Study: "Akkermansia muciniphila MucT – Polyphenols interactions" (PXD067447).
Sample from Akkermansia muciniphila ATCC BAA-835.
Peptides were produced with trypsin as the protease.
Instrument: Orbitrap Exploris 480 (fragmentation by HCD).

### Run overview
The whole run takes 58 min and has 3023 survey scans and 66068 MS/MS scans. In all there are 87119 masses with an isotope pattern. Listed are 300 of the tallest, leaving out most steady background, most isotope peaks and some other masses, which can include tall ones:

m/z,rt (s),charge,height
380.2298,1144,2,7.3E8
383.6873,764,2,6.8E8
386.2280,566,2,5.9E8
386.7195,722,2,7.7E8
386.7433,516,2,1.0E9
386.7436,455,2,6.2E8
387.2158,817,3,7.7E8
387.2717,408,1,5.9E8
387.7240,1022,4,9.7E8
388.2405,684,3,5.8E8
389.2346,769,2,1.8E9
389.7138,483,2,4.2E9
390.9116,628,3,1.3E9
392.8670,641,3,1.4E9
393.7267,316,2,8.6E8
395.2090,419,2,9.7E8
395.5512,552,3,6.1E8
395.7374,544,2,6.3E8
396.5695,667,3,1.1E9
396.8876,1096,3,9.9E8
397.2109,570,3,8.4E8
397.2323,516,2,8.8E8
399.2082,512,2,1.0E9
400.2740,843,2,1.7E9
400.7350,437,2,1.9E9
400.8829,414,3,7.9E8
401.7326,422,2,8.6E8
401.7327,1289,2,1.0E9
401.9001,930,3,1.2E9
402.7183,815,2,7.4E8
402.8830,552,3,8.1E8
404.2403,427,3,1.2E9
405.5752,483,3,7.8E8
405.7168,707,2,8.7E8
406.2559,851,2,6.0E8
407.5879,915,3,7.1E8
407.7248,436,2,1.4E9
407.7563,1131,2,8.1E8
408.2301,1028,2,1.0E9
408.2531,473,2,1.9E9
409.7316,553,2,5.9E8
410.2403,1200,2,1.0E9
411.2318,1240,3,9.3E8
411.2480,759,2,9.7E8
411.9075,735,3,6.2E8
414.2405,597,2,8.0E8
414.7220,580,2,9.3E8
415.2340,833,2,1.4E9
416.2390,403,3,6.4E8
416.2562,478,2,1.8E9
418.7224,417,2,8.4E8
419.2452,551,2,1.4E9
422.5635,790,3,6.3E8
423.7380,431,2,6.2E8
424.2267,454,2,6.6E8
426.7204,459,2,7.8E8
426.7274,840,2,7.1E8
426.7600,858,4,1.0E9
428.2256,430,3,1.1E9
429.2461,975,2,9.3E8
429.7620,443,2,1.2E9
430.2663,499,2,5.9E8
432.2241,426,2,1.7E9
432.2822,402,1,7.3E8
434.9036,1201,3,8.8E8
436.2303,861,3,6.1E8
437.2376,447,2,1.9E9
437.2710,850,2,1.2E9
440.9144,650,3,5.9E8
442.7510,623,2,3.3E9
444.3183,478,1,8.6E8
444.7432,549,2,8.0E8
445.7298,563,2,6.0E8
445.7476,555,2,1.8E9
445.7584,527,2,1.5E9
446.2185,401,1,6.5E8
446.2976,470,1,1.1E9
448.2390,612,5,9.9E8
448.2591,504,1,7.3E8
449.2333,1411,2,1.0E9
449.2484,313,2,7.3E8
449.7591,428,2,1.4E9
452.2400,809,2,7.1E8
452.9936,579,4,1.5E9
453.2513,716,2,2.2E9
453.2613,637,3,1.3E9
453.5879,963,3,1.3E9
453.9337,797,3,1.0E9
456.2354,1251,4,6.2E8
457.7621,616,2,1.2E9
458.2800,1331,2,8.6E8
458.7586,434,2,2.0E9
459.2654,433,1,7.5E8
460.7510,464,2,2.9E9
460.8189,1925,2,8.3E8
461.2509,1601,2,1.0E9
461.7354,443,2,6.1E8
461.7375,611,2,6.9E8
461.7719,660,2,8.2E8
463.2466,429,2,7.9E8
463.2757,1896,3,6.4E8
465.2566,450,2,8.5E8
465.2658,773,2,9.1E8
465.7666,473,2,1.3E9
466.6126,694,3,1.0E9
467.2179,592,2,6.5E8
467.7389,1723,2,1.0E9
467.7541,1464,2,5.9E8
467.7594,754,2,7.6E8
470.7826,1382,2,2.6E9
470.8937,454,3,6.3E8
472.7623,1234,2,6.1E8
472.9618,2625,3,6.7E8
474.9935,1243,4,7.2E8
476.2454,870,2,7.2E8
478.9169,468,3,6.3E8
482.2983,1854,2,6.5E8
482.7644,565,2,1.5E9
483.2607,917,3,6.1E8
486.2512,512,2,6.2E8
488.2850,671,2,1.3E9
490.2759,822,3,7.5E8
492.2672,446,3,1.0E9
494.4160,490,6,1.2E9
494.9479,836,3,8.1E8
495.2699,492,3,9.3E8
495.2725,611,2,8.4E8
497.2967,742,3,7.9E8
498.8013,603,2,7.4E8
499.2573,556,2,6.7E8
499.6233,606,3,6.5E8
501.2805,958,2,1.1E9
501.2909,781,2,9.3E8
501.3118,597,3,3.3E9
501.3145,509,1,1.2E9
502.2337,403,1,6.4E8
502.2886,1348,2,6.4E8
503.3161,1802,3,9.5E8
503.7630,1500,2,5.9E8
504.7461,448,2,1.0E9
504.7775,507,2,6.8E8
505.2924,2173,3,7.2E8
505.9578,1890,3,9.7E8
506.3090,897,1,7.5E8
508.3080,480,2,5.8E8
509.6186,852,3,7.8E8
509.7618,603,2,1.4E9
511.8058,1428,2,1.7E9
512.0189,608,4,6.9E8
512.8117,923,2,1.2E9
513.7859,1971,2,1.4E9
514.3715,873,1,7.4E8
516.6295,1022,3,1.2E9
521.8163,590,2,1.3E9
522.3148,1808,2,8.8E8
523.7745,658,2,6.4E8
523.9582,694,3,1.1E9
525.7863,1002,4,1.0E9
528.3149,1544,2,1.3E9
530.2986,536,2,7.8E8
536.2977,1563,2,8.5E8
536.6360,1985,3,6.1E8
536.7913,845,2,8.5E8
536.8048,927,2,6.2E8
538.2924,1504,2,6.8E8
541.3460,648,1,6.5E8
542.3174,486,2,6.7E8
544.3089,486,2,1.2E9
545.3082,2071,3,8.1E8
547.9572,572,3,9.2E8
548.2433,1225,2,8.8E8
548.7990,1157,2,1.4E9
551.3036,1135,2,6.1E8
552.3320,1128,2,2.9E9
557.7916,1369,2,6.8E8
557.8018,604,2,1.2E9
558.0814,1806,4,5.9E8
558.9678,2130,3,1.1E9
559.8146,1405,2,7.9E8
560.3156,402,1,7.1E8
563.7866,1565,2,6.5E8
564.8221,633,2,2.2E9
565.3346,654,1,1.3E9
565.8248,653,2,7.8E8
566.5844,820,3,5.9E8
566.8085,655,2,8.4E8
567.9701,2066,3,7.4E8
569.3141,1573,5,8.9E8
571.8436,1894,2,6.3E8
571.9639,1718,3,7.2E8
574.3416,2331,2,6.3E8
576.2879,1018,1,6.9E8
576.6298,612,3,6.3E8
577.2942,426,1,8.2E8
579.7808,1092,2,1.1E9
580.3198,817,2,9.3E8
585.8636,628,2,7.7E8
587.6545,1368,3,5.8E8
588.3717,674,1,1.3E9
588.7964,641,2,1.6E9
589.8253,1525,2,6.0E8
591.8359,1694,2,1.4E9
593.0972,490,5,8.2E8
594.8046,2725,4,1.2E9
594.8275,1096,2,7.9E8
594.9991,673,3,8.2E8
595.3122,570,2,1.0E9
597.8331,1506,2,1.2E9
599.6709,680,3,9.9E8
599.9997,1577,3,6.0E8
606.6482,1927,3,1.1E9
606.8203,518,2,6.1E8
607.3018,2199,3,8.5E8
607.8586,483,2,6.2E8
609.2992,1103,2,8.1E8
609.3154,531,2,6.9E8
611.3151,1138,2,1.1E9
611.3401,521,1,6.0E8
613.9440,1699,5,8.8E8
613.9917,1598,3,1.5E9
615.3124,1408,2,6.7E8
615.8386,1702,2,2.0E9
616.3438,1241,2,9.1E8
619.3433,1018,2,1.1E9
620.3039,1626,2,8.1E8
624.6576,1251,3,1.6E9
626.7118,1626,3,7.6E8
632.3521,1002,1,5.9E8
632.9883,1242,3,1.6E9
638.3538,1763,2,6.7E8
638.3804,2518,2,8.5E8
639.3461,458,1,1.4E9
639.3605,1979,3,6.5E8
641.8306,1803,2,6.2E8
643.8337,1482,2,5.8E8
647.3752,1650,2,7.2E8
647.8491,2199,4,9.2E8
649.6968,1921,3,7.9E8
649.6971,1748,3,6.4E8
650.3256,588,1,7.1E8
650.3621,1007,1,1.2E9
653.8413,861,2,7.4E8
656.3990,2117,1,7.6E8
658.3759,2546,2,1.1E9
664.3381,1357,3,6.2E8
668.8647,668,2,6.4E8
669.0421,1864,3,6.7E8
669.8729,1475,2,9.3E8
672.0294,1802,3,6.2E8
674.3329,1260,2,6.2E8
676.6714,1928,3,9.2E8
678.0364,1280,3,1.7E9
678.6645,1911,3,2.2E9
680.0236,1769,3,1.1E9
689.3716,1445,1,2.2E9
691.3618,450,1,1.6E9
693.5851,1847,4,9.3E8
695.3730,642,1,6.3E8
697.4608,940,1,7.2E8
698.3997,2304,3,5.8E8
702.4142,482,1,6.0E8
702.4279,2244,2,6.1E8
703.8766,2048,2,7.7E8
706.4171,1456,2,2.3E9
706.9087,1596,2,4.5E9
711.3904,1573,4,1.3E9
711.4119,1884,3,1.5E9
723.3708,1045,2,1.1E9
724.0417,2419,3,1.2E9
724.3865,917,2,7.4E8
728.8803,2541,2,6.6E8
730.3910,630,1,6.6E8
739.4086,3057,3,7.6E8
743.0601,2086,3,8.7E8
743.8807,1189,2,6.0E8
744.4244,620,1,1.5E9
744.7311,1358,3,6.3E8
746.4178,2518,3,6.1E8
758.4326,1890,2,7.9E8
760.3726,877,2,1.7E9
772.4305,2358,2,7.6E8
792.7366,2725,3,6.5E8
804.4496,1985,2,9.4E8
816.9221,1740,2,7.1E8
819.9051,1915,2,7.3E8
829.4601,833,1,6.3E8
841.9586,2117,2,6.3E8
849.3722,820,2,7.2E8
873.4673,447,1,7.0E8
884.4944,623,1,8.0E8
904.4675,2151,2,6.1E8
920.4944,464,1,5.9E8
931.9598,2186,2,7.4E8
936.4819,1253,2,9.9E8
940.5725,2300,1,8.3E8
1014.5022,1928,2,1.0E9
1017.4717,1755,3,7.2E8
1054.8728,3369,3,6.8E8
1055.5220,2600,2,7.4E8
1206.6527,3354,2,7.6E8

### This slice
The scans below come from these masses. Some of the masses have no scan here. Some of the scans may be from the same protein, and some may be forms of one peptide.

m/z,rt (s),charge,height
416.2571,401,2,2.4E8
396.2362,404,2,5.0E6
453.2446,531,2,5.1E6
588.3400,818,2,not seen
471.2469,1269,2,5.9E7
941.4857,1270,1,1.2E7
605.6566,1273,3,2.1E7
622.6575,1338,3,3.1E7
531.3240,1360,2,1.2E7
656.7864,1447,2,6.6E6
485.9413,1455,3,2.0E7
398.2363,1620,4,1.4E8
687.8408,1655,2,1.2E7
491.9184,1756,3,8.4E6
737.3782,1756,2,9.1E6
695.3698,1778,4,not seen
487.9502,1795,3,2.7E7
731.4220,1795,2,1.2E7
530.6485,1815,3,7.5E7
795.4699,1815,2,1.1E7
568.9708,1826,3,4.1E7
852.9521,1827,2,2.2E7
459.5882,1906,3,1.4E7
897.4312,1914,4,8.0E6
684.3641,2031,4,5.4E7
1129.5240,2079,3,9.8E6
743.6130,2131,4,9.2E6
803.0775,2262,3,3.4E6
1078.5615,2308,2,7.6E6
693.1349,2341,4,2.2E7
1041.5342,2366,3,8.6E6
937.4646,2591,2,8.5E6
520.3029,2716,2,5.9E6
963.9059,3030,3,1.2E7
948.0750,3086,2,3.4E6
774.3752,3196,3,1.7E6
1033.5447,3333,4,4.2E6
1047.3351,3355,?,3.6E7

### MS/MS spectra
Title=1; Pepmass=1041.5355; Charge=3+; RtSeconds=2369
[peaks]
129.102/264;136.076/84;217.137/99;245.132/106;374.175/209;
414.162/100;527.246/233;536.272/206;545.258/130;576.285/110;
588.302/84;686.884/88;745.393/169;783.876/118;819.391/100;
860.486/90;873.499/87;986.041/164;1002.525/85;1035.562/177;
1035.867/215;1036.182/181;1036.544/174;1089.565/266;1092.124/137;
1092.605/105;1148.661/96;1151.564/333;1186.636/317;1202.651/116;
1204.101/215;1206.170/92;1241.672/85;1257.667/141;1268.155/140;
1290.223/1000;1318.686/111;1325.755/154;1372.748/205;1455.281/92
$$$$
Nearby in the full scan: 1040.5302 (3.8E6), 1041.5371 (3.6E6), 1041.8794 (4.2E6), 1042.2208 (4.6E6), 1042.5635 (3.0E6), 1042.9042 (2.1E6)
Peak annotations:
mz,ion
745.393,y7
873.499,y8
1002.525,y9
1089.565,y10
1202.651,y11
1372.748,y13
686.884,y13^2+
1204.101,y22^2+
1268.155,y23^2+
1318.686,y24^2+
245.132,b2
374.175,b3
588.302,b5
783.876,b13^2+
819.391,b14^2+
536.272,y10-H2O^2+
217.137,a2
1035.867,p-NH3^3+
136.076,Y immonium
Sequence: MLELTKSNEDYLEAIGLLSEKNGTAQVR (90%)

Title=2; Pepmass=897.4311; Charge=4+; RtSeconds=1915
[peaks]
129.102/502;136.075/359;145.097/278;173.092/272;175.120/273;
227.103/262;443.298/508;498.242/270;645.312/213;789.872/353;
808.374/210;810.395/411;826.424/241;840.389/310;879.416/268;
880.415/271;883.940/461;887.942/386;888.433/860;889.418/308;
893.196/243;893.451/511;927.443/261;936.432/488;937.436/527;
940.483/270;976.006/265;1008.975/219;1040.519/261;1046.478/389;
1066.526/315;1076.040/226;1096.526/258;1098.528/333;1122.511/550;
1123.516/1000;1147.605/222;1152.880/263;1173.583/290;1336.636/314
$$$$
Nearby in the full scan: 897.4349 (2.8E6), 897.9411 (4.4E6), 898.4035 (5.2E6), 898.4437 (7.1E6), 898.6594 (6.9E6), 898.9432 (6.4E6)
Peak annotations:
mz,ion
443.298,y4
1147.605,y10
826.424,y15^2+
883.940,y16^2+
940.483,y17^2+
976.006,y18^2+
1040.519,y19^2+
1076.040,y20^2+
173.092,b2
1046.478,b10
1123.516,b31^3+
129.102,y1-H2O
145.097,a2
136.075,Y immonium
Sequence: TAENANKTDTPEYAEAIDTFNAANGYQLEPKAK picked at isotope +1 (90%)

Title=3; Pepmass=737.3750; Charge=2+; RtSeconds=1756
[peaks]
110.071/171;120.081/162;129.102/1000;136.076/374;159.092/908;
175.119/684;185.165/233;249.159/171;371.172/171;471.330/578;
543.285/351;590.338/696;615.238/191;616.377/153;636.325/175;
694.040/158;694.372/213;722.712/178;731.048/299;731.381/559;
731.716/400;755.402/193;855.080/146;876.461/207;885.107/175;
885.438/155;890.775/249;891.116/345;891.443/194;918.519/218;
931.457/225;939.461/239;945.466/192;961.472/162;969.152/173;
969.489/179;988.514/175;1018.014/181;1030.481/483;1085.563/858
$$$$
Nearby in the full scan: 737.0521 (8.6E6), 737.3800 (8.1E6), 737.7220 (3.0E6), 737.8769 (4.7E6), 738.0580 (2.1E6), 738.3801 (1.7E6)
Peak annotations:
mz,ion
471.330,y4
988.514,y8
1085.563,y9
543.285,y9^2+
636.325,y10^2+
129.102,y1-H2O
371.172,b3-H2O
615.238,internal PWESD
159.092,W immonium
Sequence: TTWPWESDPKVK (90%)

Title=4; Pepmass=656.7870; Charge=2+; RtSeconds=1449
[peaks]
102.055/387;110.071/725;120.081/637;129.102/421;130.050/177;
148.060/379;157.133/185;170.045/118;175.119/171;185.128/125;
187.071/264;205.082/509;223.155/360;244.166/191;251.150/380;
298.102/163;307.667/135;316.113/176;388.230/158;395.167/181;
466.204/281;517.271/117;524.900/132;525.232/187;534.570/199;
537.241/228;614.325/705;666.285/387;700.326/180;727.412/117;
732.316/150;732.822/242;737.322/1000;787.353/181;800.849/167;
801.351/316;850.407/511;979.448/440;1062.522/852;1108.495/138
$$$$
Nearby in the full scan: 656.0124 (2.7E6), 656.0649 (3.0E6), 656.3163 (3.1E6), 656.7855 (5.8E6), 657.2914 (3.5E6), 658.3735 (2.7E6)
Peak annotations:
mz,ion
148.060,y1
205.082,y2
187.071,b2
395.167,b4
466.204,b5
537.241,b6
666.285,b7
737.322,b8
850.407,b9
979.448,b10
1108.495,b11
130.050,y1-H2O
316.113,y3-H2O
157.133,internal AL-CO
185.128,internal AL
102.055,E immonium
110.071,H immonium
Sequence: DAAHAAEALEEGE (99%)

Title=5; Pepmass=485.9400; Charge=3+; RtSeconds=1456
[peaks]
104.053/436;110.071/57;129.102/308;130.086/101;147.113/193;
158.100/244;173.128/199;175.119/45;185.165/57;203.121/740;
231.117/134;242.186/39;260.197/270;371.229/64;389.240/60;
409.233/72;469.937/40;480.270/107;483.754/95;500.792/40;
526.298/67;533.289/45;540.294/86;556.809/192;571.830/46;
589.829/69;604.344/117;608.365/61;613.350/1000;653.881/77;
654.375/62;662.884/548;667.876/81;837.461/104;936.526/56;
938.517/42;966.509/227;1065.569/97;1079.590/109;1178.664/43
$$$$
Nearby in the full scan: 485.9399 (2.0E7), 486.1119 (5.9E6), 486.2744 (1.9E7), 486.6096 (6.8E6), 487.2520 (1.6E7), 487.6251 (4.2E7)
Peak annotations:
mz,ion
147.113,y1
260.197,y2
389.240,y3
556.809,y8^2+
613.350,y9^2+
409.233,y9^3+
662.884,y10^2+
231.117,b2
129.102,y1-H2O
130.086,y1-NH3
242.186,y2-H2O
371.229,y3-H2O
604.344,y9-H2O^2+
653.881,y10-H2O^2+
654.375,y10-NH3^2+
203.121,a2
104.053,M immonium
Sequence: MVIYREFKELK (99%)

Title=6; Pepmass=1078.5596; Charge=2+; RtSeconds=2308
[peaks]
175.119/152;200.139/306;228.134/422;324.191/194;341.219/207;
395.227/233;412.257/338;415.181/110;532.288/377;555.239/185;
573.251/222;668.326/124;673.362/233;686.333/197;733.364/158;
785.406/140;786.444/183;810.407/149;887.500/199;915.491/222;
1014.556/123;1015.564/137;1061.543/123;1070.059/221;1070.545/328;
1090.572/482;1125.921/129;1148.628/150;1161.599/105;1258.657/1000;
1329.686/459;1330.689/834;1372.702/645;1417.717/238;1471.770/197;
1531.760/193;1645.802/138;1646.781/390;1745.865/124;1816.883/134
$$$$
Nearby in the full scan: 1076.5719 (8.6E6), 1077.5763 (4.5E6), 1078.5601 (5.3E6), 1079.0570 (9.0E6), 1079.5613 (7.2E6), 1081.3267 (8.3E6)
Peak annotations:
mz,ion
175.119,y1
673.362,y6
786.444,y7
915.491,y8
1014.556,y9
1329.686,y12
1645.802,y15
228.134,b2
341.219,b3
412.257,b4
324.191,b3-NH3
395.227,b4-NH3
810.407,b8-NH3
200.139,a2
1015.564,y9 iso1
Sequence: QVIAVDNSPSMVELGQELAR (99%)
Probably co-isolated: SALEGDLVNPAPFISNPPYR, 2+, precursor 1079.06. Ions: y4 532.288, b6 573.251, b7 686.333, y6 733.364, b8 785.406, y9 1090.572, y10 1161.599, y11 1258.657, y12 1372.702, y13 1471.770

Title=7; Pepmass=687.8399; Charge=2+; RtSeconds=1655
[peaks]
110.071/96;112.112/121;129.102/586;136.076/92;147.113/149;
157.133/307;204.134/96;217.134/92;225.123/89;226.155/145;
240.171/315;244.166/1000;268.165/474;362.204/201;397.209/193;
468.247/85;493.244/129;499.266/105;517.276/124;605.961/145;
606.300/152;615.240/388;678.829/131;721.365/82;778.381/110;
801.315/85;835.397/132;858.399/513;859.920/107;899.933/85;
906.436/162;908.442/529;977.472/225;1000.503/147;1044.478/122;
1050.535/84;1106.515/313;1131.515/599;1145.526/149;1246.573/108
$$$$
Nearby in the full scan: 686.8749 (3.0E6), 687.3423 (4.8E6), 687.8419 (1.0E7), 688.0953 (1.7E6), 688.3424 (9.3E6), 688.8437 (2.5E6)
Peak annotations:
mz,ion
147.113,y1
244.166,y2
858.399,y7
1044.478,y8
1145.526,y9
1246.573,y10
517.276,b4
1131.515,b9
129.102,y1-H2O
226.155,y2-H2O
499.266,b4-H2O
678.829,p-H2O^2+
615.240,internal PWESD
Sequence: KTTWPWESDPK (99%)

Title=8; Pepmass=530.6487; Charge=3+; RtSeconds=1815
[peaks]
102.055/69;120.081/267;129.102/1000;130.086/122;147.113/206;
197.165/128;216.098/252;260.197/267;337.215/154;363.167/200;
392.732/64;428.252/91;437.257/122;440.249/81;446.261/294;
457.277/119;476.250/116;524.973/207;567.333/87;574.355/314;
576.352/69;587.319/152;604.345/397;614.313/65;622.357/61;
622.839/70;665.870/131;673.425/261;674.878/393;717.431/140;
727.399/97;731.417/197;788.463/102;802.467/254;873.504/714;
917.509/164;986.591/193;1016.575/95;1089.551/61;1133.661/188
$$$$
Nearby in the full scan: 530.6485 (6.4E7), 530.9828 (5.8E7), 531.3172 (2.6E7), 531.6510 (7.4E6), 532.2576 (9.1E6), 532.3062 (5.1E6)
Peak annotations:
mz,ion
147.113,y1
260.197,y2
446.261,y4
574.355,y5
673.425,y6
337.215,y6^2+
802.467,y7
873.504,y8
437.257,y8^2+
986.591,y9
1133.661,y10
567.333,y10^2+
674.878,y12^2+
731.417,y13^2+
457.277,b4
604.345,b5
717.431,b6
788.463,b7
917.509,b8
1016.575,b9
665.870,b12^2+
129.102,y1-H2O
130.086,y1-NH3
428.252,y4-H2O
392.732,y7-H2O^2+
622.357,y11-H2O^2+
440.249,b4-NH3
587.319,b5-NH3
576.352,a5
524.973,p-NH3^3+
216.098,internal SQ
363.167,internal SQF
476.250,internal ISQF
102.055,E immonium
120.081,F immonium
Sequence: KISQFIAEVKGELK (99%)

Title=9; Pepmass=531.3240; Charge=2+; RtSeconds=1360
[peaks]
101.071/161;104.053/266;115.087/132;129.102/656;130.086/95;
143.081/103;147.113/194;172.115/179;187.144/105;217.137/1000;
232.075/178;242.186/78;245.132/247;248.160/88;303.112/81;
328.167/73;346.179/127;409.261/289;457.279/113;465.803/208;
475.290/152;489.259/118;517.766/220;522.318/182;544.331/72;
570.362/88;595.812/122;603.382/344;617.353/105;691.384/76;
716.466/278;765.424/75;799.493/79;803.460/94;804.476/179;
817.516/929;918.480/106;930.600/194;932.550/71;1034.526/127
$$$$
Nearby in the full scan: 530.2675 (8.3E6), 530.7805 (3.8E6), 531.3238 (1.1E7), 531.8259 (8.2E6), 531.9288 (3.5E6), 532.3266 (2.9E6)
Peak annotations:
mz,ion
147.113,y1
248.160,y2
475.290,y4
603.382,y5
716.466,y6
817.516,y7
409.261,y7^2+
930.600,y8
465.803,y8^2+
245.132,b2
346.179,b3
129.102,y1-H2O
130.086,y1-NH3
457.279,y4-H2O
328.167,b3-H2O
217.137,a2
522.318,p-H2O^2+
242.186,internal IK
104.053,M immonium
Sequence: MLTIKNLTK (99%)

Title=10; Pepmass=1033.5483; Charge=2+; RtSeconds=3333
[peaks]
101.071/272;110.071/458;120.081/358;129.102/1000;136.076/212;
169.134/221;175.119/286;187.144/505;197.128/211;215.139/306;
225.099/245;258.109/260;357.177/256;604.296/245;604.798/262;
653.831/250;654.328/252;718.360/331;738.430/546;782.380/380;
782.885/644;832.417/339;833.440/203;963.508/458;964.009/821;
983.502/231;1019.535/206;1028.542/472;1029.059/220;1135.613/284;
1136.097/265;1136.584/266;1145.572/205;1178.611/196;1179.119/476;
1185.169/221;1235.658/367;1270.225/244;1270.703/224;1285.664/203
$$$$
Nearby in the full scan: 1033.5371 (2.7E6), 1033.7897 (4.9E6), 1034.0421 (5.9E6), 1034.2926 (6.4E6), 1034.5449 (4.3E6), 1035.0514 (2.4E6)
Peak annotations: -
Sequence: not identified

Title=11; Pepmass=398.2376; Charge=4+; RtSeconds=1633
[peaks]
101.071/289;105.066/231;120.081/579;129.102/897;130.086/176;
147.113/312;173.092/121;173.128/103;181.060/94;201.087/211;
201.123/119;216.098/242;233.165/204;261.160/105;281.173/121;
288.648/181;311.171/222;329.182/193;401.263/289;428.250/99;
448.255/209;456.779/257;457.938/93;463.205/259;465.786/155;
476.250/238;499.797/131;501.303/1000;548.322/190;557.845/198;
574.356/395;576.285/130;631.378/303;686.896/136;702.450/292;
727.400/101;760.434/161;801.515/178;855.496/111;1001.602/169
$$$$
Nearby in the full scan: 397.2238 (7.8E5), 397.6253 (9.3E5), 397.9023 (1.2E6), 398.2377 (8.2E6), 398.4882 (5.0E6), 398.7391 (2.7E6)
Peak annotations:
mz,ion
147.113,y1
574.356,y5
702.450,y6
801.515,y7
401.263,y7^2+
465.786,y8^2+
1001.602,y9
501.303,y9^2+
557.845,y10^2+
631.378,y11^2+
201.123,b2
329.182,b3
476.250,b4
129.102,y1-H2O
130.086,y1-NH3
456.779,y8-H2O^2+
686.896,y12-NH3^2+
311.171,b3-H2O
173.128,a2
448.255,a4
173.092,internal AE-CO
201.087,internal AE
216.098,internal SQ
233.165,internal FI-CO
261.160,internal FI
428.250,internal AEVK
101.071,Q immonium
120.081,F immonium
Sequence: ISQFIAEVKGELKK (99%)

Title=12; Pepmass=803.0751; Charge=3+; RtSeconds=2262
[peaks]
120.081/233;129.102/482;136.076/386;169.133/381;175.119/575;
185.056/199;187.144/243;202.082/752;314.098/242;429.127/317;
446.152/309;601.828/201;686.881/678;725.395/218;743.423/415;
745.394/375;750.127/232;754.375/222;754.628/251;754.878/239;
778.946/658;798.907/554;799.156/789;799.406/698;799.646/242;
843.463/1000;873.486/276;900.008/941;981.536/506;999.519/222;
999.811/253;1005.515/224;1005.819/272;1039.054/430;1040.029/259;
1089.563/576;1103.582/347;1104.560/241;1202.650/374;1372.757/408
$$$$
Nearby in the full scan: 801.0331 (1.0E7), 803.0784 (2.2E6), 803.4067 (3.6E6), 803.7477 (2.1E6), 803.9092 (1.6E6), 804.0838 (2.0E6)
Against scan 1, this peptide measures about 715.38 Da lighter. Shared peaks include scan 1's y7, y8, y10, y11, y13 and y13^2+.
Peak annotations:
mz,ion
175.119,y1
745.394,y7
873.486,y8
1089.563,y10
1202.650,y11
601.828,y11^2+
1372.757,y13
686.881,y13^2+
743.423,y14^2+
778.946,y15^2+
843.463,y16^2+
900.008,y17^2+
981.536,y18^2+
1039.054,y19^2+
1103.582,y20^2+
202.082,b2
446.152,b4
185.056,b2-NH3
314.098,b3-NH3
429.127,b4-NH3
136.076,Y immonium
Sequence: SNEDYLEAIGLLSEKNGTAQVR (99%)

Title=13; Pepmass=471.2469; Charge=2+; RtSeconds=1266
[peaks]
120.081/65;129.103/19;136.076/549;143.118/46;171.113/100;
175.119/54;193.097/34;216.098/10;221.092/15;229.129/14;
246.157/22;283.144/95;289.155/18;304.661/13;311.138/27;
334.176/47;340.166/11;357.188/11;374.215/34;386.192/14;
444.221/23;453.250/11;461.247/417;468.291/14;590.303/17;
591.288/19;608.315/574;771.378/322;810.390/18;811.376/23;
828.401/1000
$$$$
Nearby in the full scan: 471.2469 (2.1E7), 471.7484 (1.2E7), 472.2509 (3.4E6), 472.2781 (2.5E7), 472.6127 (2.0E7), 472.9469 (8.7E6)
Peak annotations:
mz,ion
175.119,y1
246.157,y2
374.215,y3
461.247,y4
608.315,y5
304.661,y5^2+
771.378,y6
386.192,y6^2+
828.401,y7
171.113,b2
334.176,b3
229.129,y2-NH3
357.188,y3-NH3
444.221,y4-NH3
590.303,y5-H2O
591.288,y5-NH3
810.390,y7-H2O
811.376,y7-NH3
143.118,a2
193.097,internal GY-CO
216.098,internal SQ
221.092,internal GY
283.144,internal YF-CO
311.138,internal YF
120.081,F immonium
136.076,Y immonium
Sequence: IGYFSQAR (99%)

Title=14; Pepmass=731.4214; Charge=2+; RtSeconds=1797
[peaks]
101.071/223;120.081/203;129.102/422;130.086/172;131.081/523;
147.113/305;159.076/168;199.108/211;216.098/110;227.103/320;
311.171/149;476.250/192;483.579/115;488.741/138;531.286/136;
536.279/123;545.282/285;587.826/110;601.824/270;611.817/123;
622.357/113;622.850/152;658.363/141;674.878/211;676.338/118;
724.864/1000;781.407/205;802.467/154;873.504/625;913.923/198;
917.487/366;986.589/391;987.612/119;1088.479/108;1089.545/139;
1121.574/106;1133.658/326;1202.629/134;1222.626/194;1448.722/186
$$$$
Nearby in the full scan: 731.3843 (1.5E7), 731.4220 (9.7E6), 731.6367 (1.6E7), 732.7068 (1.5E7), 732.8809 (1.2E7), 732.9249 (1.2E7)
Against scan 11, this peptide measures about 128.09 Da lighter. The peaks in common include scan 11's b4 and y1. Moved by the same mass: scan 11's y9 to 873.504 (y8 here).
Peak annotations:
mz,ion
147.113,y1
802.467,y7
873.504,y8
986.589,y9
1133.658,y10
674.878,y12^2+
476.250,b4
601.824,b11^2+
658.363,b12^2+
129.102,y1-H2O
130.086,y1-NH3
622.357,y11-H2O^2+
622.850,y11-NH3^2+
311.171,b3-H2O
101.071,Q immonium
120.081,F immonium
Sequence: ISQFIAEVKGELK (99%)
Probably co-isolated: SAPEKNYKDTILLPETGFPMRGDLTK, 4+, precursor 731.13. Ions: b2 159.076, y8 917.487, y10 1121.574, y11 1222.626, y13 1448.722

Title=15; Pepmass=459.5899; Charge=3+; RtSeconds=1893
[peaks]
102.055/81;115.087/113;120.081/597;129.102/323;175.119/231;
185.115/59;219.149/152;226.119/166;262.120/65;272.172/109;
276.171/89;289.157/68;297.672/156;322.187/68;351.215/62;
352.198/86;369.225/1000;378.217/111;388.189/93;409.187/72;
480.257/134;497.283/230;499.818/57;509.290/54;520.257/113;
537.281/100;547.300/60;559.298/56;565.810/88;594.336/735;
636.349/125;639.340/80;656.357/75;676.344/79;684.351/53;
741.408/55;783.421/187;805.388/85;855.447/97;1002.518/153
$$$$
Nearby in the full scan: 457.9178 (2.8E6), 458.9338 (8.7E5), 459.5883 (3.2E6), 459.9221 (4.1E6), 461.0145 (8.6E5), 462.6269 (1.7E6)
Peak annotations:
mz,ion
175.119,y1
272.172,y2
369.225,y3
185.115,y3^2+
497.283,y4
594.336,y5
297.672,y5^2+
741.408,y6
855.447,y7
1002.518,y8
565.810,y9^2+
639.340,y10^2+
636.349,b5
783.421,b6
351.215,y3-H2O
352.198,y3-NH3
480.257,y4-NH3
289.157,y5-NH3^2+
219.149,a2
226.119,internal PQ
262.120,internal FN
276.171,internal FK
409.187,internal FNF
537.281,internal FKFN
120.081,F immonium
Sequence: VFKFNFPQPPR (99%)

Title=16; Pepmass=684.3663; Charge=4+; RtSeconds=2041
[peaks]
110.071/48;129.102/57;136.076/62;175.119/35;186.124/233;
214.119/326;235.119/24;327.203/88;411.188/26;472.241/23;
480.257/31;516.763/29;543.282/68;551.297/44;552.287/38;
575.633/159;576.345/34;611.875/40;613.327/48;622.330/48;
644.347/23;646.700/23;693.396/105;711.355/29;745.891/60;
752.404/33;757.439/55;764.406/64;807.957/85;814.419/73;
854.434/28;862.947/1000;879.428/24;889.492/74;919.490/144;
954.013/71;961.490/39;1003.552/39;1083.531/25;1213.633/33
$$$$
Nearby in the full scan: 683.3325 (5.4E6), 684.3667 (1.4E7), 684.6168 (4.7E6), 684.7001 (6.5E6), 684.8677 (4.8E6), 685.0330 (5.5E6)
Peak annotations:
mz,ion
175.119,y1
576.345,y10^2+
611.875,y11^2+
693.396,y12^2+
757.439,y13^2+
807.957,y14^2+
889.492,y15^2+
954.013,y16^2+
1003.552,y17^2+
411.188,b4-NH3
711.355,b7-H2O
136.076,Y immonium
Sequence: QLADMGLVEYTQYAPVKLTPQGRR (90%)

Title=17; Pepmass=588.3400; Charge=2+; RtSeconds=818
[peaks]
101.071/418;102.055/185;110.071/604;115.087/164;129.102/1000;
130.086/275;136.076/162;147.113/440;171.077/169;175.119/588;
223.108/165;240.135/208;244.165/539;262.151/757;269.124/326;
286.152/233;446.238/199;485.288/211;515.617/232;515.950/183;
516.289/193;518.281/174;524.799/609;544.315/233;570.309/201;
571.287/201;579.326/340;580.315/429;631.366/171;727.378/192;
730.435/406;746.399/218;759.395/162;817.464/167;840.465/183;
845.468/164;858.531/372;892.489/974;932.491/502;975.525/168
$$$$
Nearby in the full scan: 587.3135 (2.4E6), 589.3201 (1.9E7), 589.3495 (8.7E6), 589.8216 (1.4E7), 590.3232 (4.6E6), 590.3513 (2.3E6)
Peak annotations:
mz,ion
147.113,y1
518.281,y4
631.366,y5
730.435,y6
858.531,y7
544.315,b5
129.102,y1-H2O
130.086,y1-NH3
485.288,y8-NH3^2+
171.077,b2-H2O
579.326,p-NH3^2+
101.071,Q immonium
102.055,E immonium
Sequence: STQKVIELEK picked at isotope +1 (99%)

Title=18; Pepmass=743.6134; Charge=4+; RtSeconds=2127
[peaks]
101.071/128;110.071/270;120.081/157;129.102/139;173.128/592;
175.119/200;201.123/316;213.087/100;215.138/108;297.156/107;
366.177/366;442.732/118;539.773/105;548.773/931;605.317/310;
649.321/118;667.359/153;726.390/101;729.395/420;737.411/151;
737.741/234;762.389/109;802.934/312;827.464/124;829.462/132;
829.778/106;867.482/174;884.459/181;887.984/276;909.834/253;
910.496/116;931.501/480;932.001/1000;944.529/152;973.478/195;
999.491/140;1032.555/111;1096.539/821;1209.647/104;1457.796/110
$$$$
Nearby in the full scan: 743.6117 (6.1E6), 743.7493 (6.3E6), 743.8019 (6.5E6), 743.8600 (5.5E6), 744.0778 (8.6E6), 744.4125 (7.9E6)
Peak annotations: -
Sequence: unidentified

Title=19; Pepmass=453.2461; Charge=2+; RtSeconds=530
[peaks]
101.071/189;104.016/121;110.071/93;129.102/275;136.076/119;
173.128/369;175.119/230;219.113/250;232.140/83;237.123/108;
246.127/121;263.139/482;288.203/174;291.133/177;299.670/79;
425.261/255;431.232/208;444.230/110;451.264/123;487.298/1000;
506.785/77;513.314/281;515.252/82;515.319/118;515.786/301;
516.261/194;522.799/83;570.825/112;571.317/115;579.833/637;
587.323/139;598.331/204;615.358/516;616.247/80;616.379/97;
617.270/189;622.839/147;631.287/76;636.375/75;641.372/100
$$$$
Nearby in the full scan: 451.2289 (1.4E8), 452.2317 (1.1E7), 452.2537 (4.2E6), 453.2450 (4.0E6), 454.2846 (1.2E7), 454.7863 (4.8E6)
Peak annotations: -
Sequence: none found

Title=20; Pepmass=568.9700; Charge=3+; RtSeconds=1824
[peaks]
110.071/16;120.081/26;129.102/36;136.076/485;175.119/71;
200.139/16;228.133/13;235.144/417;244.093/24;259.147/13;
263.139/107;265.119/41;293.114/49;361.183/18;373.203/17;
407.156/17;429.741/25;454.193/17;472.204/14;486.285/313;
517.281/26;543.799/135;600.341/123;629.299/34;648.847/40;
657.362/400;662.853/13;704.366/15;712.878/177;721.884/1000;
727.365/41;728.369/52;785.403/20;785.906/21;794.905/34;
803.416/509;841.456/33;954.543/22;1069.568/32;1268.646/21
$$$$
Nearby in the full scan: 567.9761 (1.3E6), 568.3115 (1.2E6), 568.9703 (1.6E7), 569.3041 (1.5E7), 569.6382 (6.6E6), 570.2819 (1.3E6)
Peak annotations:
mz,ion
175.119,y1
361.183,y3
517.281,y4
259.147,y4^2+
373.203,y6^2+
429.741,y7^2+
486.285,y8^2+
543.799,y9^2+
600.341,y10^2+
657.362,y11^2+
721.884,y12^2+
803.416,y13^2+
263.139,b2
629.299,y5-NH3
728.369,y6-NH3
841.456,y7-NH3
954.543,y8-NH3
1069.568,y9-NH3
648.847,y11-NH3^2+
712.878,y12-H2O^2+
794.905,y13-NH3^2+
235.144,a2
200.139,internal NL-CO
228.133,internal NL
244.093,internal EN
265.119,internal YE-CO
293.114,internal YE
407.156,internal YEN
472.204,internal ENLD
136.076,Y immonium
Sequence: VYENLDLLVERGER (99%)

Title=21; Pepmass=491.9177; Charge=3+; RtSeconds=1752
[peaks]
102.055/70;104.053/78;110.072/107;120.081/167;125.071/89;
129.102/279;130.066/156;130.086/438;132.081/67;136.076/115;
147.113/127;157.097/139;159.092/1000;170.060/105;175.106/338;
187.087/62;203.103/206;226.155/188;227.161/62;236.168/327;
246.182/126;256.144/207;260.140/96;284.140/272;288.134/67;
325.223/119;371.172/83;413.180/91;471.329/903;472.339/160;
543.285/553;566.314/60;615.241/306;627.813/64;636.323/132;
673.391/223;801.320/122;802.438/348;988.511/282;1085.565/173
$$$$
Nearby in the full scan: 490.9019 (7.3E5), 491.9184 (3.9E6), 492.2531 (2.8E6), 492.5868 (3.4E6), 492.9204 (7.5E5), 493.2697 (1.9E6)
Same neutral mass as scan 3, in a different charge state and at about the same time. The peaks in common include scan 3's y4, y8, y9, y9^2+ and y10^2+.
Peak annotations:
mz,ion
147.113,y1
246.182,y2
471.329,y4
236.168,y4^2+
673.391,y6
802.438,y7
988.511,y8
1085.565,y9
543.285,y9^2+
636.323,y10^2+
203.103,b2
129.102,y1-H2O
130.086,y1-NH3
627.813,y10-NH3^2+
371.172,b3-H2O
175.106,a2
226.155,internal PK
256.144,internal WP-CO
260.140,internal TW-CO
284.140,internal WP
288.134,internal TW
325.223,internal PKV
413.180,internal PWE
615.241,internal PWESD
102.055,E immonium
159.092,W immonium
Sequence: TTWPWESDPKVK (99%)

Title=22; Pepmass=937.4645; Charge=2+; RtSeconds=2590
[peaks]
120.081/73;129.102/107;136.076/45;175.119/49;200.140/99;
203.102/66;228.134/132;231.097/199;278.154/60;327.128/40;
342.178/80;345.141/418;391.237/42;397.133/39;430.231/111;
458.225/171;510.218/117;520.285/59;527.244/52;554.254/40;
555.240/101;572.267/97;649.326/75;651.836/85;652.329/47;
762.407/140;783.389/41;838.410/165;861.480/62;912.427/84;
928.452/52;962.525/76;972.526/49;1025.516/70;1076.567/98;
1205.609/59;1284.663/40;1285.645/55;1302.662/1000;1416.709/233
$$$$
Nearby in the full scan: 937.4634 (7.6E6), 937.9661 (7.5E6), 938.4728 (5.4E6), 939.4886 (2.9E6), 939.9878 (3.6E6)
Peak annotations:
mz,ion
278.154,y2
391.237,y3
520.285,y4
649.326,y5
762.407,y6
861.480,y7
962.525,y8
1076.567,y9
1205.609,y10
1302.662,y11
651.836,y11^2+
1416.709,y12
231.097,b2
345.141,b3
458.225,b4
572.267,b5
129.102,y1-H2O
1284.663,y11-H2O
1285.645,y11-NH3
327.128,b3-H2O
554.254,b5-H2O
555.240,b5-NH3
203.102,a2
430.231,a4
928.452,p-H2O^2+
200.140,internal NL-CO
228.134,internal NL
342.178,internal NLN
Sequence: TENLNPENTVLEEIMK (99%)

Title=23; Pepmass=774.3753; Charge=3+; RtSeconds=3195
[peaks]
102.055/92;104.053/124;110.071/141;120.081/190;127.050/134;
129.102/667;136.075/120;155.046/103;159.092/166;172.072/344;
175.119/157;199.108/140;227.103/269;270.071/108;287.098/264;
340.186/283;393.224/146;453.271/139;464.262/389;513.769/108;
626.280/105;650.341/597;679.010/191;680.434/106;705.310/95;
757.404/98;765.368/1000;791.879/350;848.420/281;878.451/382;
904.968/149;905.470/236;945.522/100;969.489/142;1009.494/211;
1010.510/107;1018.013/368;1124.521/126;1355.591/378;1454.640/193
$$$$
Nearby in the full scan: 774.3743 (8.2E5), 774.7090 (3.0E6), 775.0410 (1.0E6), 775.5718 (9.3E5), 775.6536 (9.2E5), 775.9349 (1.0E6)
Peak annotations: -
Sequence: not identified

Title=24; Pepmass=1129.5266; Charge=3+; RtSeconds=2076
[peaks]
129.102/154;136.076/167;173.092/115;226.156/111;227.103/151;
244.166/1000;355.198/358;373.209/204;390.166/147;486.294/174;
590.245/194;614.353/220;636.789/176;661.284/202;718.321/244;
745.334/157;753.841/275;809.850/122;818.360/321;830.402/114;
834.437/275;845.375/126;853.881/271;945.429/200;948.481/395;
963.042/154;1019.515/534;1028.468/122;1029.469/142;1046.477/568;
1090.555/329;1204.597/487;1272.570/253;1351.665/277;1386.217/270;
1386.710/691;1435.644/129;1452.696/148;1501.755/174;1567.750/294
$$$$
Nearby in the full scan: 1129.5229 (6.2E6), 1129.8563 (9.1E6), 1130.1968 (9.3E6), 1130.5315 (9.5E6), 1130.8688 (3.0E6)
Peak annotations:
mz,ion
244.166,y2
373.209,y3
486.294,y4
614.353,y5
834.437,y7
948.481,y8
1019.515,y9
1090.555,y10
1204.597,y11
1351.665,y12
1567.750,y14
173.092,b2
830.402,b8
945.429,b9
1046.477,b10
1272.570,b12
636.789,b12^2+
1435.644,b13
718.321,b13^2+
753.841,b14^2+
818.360,b15^2+
853.881,b16^2+
129.102,y1-H2O
226.156,y2-H2O
355.198,y3-H2O
1028.468,b10-H2O
745.334,b14-NH3^2+
809.850,b15-NH3^2+
845.375,b16-NH3^2+
227.103,internal PE
390.166,internal PEY
590.245,internal PEYAE
661.284,internal PEYAEA
136.076,Y immonium
1029.469,b10-H2O iso1
Sequence: TAENANKTDTPEYAEAIDTFNAANGYQLEPK (99%)

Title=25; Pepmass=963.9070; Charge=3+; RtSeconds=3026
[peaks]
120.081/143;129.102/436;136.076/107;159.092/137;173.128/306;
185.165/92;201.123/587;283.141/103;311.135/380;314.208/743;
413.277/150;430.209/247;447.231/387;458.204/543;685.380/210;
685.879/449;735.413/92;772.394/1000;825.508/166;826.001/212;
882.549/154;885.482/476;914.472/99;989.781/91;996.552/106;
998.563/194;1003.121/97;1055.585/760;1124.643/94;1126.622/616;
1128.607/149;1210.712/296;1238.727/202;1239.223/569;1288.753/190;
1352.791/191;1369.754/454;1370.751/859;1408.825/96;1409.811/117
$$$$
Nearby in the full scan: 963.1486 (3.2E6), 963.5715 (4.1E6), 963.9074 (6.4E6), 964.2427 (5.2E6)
Peak annotations:
mz,ion
447.231,y4
772.394,y7
885.482,y8
998.563,y9
1055.585,y10
1126.622,y11
1352.791,y13
1210.712,y24^2+
1239.223,y25^2+
1288.753,y26^2+
201.123,b2
314.208,b3
413.277,b4
1409.811,b15
826.001,b17^2+
882.549,b18^2+
1003.121,b21^2+
430.209,y4-NH3
173.128,a2
Sequence: TVLVGPN(deam)GAGKSTLLKILAGIIPIDSGQR (85%); TVLVGPNGAGKSTLLKILAGIIPIDSGQR picked at isotope +1 (5%)
The extra dalton could be deamidation or an isotope peak.

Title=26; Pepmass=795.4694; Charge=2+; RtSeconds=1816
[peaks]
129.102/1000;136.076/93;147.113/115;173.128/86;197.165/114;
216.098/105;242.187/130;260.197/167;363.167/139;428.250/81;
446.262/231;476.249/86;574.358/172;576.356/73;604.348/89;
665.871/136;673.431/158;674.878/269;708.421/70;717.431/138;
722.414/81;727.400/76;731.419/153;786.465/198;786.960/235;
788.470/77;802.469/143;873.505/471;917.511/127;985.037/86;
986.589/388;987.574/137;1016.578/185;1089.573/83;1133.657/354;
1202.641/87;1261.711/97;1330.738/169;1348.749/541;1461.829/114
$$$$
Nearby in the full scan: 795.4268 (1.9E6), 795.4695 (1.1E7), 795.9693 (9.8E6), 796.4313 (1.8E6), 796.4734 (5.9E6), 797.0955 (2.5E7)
The same neutral mass as scan 8, at another charge and at about the same time. Shared peaks include that scan's y5, y6, y7, y8, y9, y10, y12^2+ and y13^2+.
Peak annotations:
mz,ion
147.113,y1
260.197,y2
446.262,y4
574.358,y5
673.431,y6
802.469,y7
873.505,y8
986.589,y9
1133.657,y10
1261.711,y11
1348.749,y12
674.878,y12^2+
1461.829,y13
731.419,y13^2+
242.187,b2
604.348,b5
717.431,b6
788.470,b7
917.511,b8
1016.578,b9
1330.738,b12
665.871,b12^2+
722.414,b13^2+
129.102,y1-H2O
428.250,y4-H2O
786.465,p-H2O^2+
786.960,p-NH3^2+
216.098,internal SQ
363.167,internal SQF
476.249,internal ISQF
Sequence: KISQFIAEVKGELK (99%)

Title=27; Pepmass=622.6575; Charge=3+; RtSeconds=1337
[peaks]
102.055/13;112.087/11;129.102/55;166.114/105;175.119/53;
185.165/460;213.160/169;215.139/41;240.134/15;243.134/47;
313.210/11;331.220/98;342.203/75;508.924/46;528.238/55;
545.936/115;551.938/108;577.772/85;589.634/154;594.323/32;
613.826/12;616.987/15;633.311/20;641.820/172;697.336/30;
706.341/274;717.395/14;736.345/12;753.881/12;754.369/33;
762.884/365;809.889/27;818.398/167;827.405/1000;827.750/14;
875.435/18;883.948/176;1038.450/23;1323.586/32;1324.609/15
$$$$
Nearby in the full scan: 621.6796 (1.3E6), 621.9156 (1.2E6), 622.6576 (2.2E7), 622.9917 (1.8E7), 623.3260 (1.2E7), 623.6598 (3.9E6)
Peak annotations:
mz,ion
175.119,y1
331.220,y2
166.114,y2^2+
528.238,y8^2+
577.772,y9^2+
641.820,y10^2+
706.341,y11^2+
762.884,y12^2+
508.924,y12^3+
827.405,y13^2+
551.938,y13^3+
883.948,y14^2+
589.634,y14^3+
213.160,b2
342.203,b3
313.210,y2-H2O
243.134,y4-H2O^2+
736.345,y6-NH3
1038.450,y8-NH3
633.311,y10-NH3^2+
697.336,y11-H2O^2+
753.881,y12-H2O^2+
754.369,y12-NH3^2+
818.398,y13-H2O^2+
875.435,y14-NH3^2+
185.165,a2
102.055,E immonium
112.087,R-NH3 immonium
Sequence: VIELEKVC(pam)QSYGDRR (70%)

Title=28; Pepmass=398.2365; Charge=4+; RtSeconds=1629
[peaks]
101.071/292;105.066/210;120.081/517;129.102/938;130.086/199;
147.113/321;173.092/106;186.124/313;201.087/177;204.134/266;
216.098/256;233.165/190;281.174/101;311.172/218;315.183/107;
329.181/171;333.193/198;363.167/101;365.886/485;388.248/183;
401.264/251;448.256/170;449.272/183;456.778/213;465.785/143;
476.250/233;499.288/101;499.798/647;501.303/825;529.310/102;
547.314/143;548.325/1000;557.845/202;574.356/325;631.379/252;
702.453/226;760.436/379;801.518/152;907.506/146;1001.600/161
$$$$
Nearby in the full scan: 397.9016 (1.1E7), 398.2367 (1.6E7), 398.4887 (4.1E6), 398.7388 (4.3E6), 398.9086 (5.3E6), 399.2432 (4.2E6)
Same precursor as scan 11 and at about the same time. Recurring here: scan 11's y6, y7, y7^2+, y8^2+, y9, y9^2+, y10^2+ and y11^2+.
Peak annotations:
mz,ion
147.113,y1
574.356,y5
702.453,y6
801.518,y7
401.264,y7^2+
465.785,y8^2+
1001.600,y9
501.303,y9^2+
557.845,y10^2+
631.379,y11^2+
329.181,b3
476.250,b4
129.102,y1-H2O
130.086,y1-NH3
456.778,y8-H2O^2+
311.172,b3-H2O
448.256,a4
363.167,internal SQF
101.071,Q immonium
120.081,F immonium
Sequence: ISQFIAEVKGELKK (99%)

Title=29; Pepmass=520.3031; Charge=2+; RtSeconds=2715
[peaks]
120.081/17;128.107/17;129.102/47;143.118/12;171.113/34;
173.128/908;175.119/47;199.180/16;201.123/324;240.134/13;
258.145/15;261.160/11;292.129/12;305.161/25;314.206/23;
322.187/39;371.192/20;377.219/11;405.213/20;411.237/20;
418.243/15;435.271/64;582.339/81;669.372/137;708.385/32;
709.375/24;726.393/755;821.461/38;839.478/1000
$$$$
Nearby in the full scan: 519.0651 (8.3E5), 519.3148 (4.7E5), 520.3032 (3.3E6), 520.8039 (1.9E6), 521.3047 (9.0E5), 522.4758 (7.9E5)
Peak annotations:
mz,ion
175.119,y1
322.187,y2
435.271,y3
582.339,y4
669.372,y5
726.393,y6
839.478,y7
201.123,b2
314.206,b3
305.161,y2-NH3
418.243,y3-NH3
708.385,y6-H2O
821.461,y7-H2O
411.237,y7-H2O^2+
173.128,a2
143.118,internal LG-CO
171.113,internal LG
240.134,internal LGS-H2O
258.145,internal LGS
261.160,internal FL
292.129,internal GSF
405.213,internal LGSF
120.081,F immonium
Sequence: SILGSFLFR (99%)

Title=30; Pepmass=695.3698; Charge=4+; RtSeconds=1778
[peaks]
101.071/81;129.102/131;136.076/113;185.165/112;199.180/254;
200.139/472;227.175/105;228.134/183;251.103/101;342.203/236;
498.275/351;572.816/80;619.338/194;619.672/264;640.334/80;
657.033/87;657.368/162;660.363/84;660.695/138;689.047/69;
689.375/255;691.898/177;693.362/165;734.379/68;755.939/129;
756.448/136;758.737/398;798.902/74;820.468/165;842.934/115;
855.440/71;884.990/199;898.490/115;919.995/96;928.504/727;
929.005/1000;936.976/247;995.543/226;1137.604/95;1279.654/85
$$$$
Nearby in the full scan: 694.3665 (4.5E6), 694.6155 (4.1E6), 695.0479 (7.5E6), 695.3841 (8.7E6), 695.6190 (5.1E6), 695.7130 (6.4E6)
Peak annotations:
mz,ion
898.490,y8
995.543,y9
498.275,y9^2+
734.379,y13^2+
1137.604,y21^2+
758.737,y21^3+
227.175,b2
342.203,b3
619.338,b11-NH3^2+
199.180,a2
101.071,Q immonium
136.076,Y immonium
Sequence: LLDYPTANIRPGC(pam)GLQPPHGVYAVR (35%)

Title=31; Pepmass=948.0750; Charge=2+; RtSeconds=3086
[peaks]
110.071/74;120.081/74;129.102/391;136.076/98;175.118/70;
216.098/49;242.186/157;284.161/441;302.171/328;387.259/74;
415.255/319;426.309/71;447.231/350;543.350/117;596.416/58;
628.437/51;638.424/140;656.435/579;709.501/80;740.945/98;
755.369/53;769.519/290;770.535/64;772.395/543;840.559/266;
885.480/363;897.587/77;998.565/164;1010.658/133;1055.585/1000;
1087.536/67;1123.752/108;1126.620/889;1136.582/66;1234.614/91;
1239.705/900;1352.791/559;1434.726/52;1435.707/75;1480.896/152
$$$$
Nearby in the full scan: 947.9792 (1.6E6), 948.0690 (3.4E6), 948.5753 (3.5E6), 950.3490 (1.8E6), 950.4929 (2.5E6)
Compared with scan 25, the neutral mass is about 994.56 Da lighter. The peaks in common include that scan's y4, y7, y8, y9, y10, y11 and y13. Shifted by that mass: that scan's b15 to 415.255 (b4 here).
Peak annotations:
mz,ion
175.118,y1
447.231,y4
772.395,y7
885.480,y8
998.565,y9
1055.585,y10
1126.620,y11
1239.705,y12
1352.791,y13
1480.896,y14
740.945,y14^2+
302.171,b3
415.255,b4
543.350,b5
656.435,b6
769.519,b7
840.559,b8
1010.658,b10
1123.752,b11
755.369,y7-NH3
284.161,b3-H2O
638.424,b6-H2O
387.259,a4
628.437,a6
242.186,internal LK
426.309,internal KILA
Sequence: STLLKILAGIIPIDSGQR (99%)

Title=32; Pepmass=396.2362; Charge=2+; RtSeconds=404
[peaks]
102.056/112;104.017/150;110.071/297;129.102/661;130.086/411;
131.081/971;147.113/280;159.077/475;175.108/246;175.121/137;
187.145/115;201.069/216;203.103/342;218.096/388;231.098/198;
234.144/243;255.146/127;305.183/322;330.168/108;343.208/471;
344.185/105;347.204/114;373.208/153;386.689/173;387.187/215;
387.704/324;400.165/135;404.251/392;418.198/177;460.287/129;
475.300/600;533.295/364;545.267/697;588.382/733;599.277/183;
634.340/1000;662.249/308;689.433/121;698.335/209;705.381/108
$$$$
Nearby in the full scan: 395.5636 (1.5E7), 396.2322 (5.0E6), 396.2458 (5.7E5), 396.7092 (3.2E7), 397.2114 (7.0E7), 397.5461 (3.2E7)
Peak annotations: -
Sequence: no confident match

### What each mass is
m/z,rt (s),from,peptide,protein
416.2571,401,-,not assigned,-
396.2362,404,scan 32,not assigned,-
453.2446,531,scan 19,not assigned,-
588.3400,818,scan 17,STQKVIELEK picked at isotope +1,ABC transporter related (B2UQT9)
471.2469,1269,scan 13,IGYFSQAR,ABC transporter related (B2UQT9)
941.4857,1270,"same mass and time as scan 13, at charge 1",IGYFSQAR,ABC transporter related (B2UQT9)
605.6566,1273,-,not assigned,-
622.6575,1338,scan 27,VIELEKVC(pam)QSYGDRR (uncertain),"ABC transporter related (B2UQT9), if the peptide is right"
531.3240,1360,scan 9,MLTIKNLTK,ABC transporter related (B2UQT9)
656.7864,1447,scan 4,DAAHAAEALEEGE,Riboflavin biosynthesis protein (B2UQ49)
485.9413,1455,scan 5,MVIYREFKELK,Riboflavin biosynthesis protein (B2UQ49)
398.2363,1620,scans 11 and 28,ISQFIAEVKGELKK,"Preprotein translocase, SecE subunit (B2UQY8)"
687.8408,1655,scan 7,KTTWPWESDPK,"Preprotein translocase, SecE subunit (B2UQY8)"
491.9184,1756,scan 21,TTWPWESDPKVK,"Preprotein translocase, SecE subunit (B2UQY8)"
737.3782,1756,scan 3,TTWPWESDPKVK,"Preprotein translocase, SecE subunit (B2UQY8)"
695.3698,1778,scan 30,LLDYPTANIRPGC(pam)GLQPPHGVYAVR (only a guess),"Riboflavin biosynthesis protein (B2UQ49), if the peptide is right"
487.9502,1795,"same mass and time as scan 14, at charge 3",ISQFIAEVKGELK,"Preprotein translocase, SecE subunit (B2UQY8)"
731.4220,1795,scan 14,ISQFIAEVKGELK,"Preprotein translocase, SecE subunit (B2UQY8)"
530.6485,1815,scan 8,KISQFIAEVKGELK,"Preprotein translocase, SecE subunit (B2UQY8)"
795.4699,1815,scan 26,KISQFIAEVKGELK,"Preprotein translocase, SecE subunit (B2UQY8)"
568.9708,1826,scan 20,VYENLDLLVERGER,ABC transporter related (B2UQT9)
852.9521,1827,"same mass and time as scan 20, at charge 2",VYENLDLLVERGER,ABC transporter related (B2UQT9)
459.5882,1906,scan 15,VFKFNFPQPPR,ABC transporter related (B2UQT9)
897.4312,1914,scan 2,TAENANKTDTPEYAEAIDTFNAANGYQLEPKAK picked at isotope +1,ABC transporter related (B2UQT9)
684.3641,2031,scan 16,QLADMGLVEYTQYAPVKLTPQGRR,Transcriptional regulator MntR (B2UME0)
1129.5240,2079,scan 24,TAENANKTDTPEYAEAIDTFNAANGYQLEPK,ABC transporter related (B2UQT9)
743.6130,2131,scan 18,not assigned,-
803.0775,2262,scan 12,SNEDYLEAIGLLSEKNGTAQVR,Transcriptional regulator MntR (B2UME0)
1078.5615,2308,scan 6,QVIAVDNSPSMVELGQELAR,"Transcriptional regulator, ArsR family (B2UR08)"
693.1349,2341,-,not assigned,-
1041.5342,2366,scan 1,MLELTKSNEDYLEAIGLLSEKNGTAQVR,Transcriptional regulator MntR (B2UME0)
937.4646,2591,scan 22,TENLNPENTVLEEIMK,ABC transporter related (B2UQT9)
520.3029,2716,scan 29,SILGSFLFR,ABC transporter related (B2UQT9)
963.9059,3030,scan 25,TVLVGPN(deam)GAGKSTLLKILAGIIPIDSGQR,ABC transporter related (B2UQT9)
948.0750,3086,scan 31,STLLKILAGIIPIDSGQR,ABC transporter related (B2UQT9)
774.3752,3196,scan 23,not assigned,-
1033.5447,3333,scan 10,not assigned,-
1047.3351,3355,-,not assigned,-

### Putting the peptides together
- Scans 1, 12 and 16: 3 peptides of Transcriptional regulator MntR (Amuc_0246, B2UME0). These scans cover residues 1-28 and 47-70 of its 133 residues.
- Scans 2, 9, 13, 15, 17, 20, 22, 24, 25, 29 and 31: 11 peptides of ABC transporter related (Amuc_0996, B2UQT9). These scans cover residues 1-9, 101-133, 301-321, 331-373, 381-404 and 416-424 of its 536 residues. Scan 27 may belong here too.
- Scans 3, 7, 8, 11, 14, 21, 26 and 28: 5 peptides of Preprotein translocase, SecE subunit (Amuc_1047, B2UQY8). These scans cover residues 4-30 of its 75 residues.
- Scans 4 and 5: 2 peptides of Riboflavin biosynthesis protein (Amuc_0748, B2UQ49). These scans cover residues 1-11 and 299-311 of its 311 residues. Scan 30 may belong here too.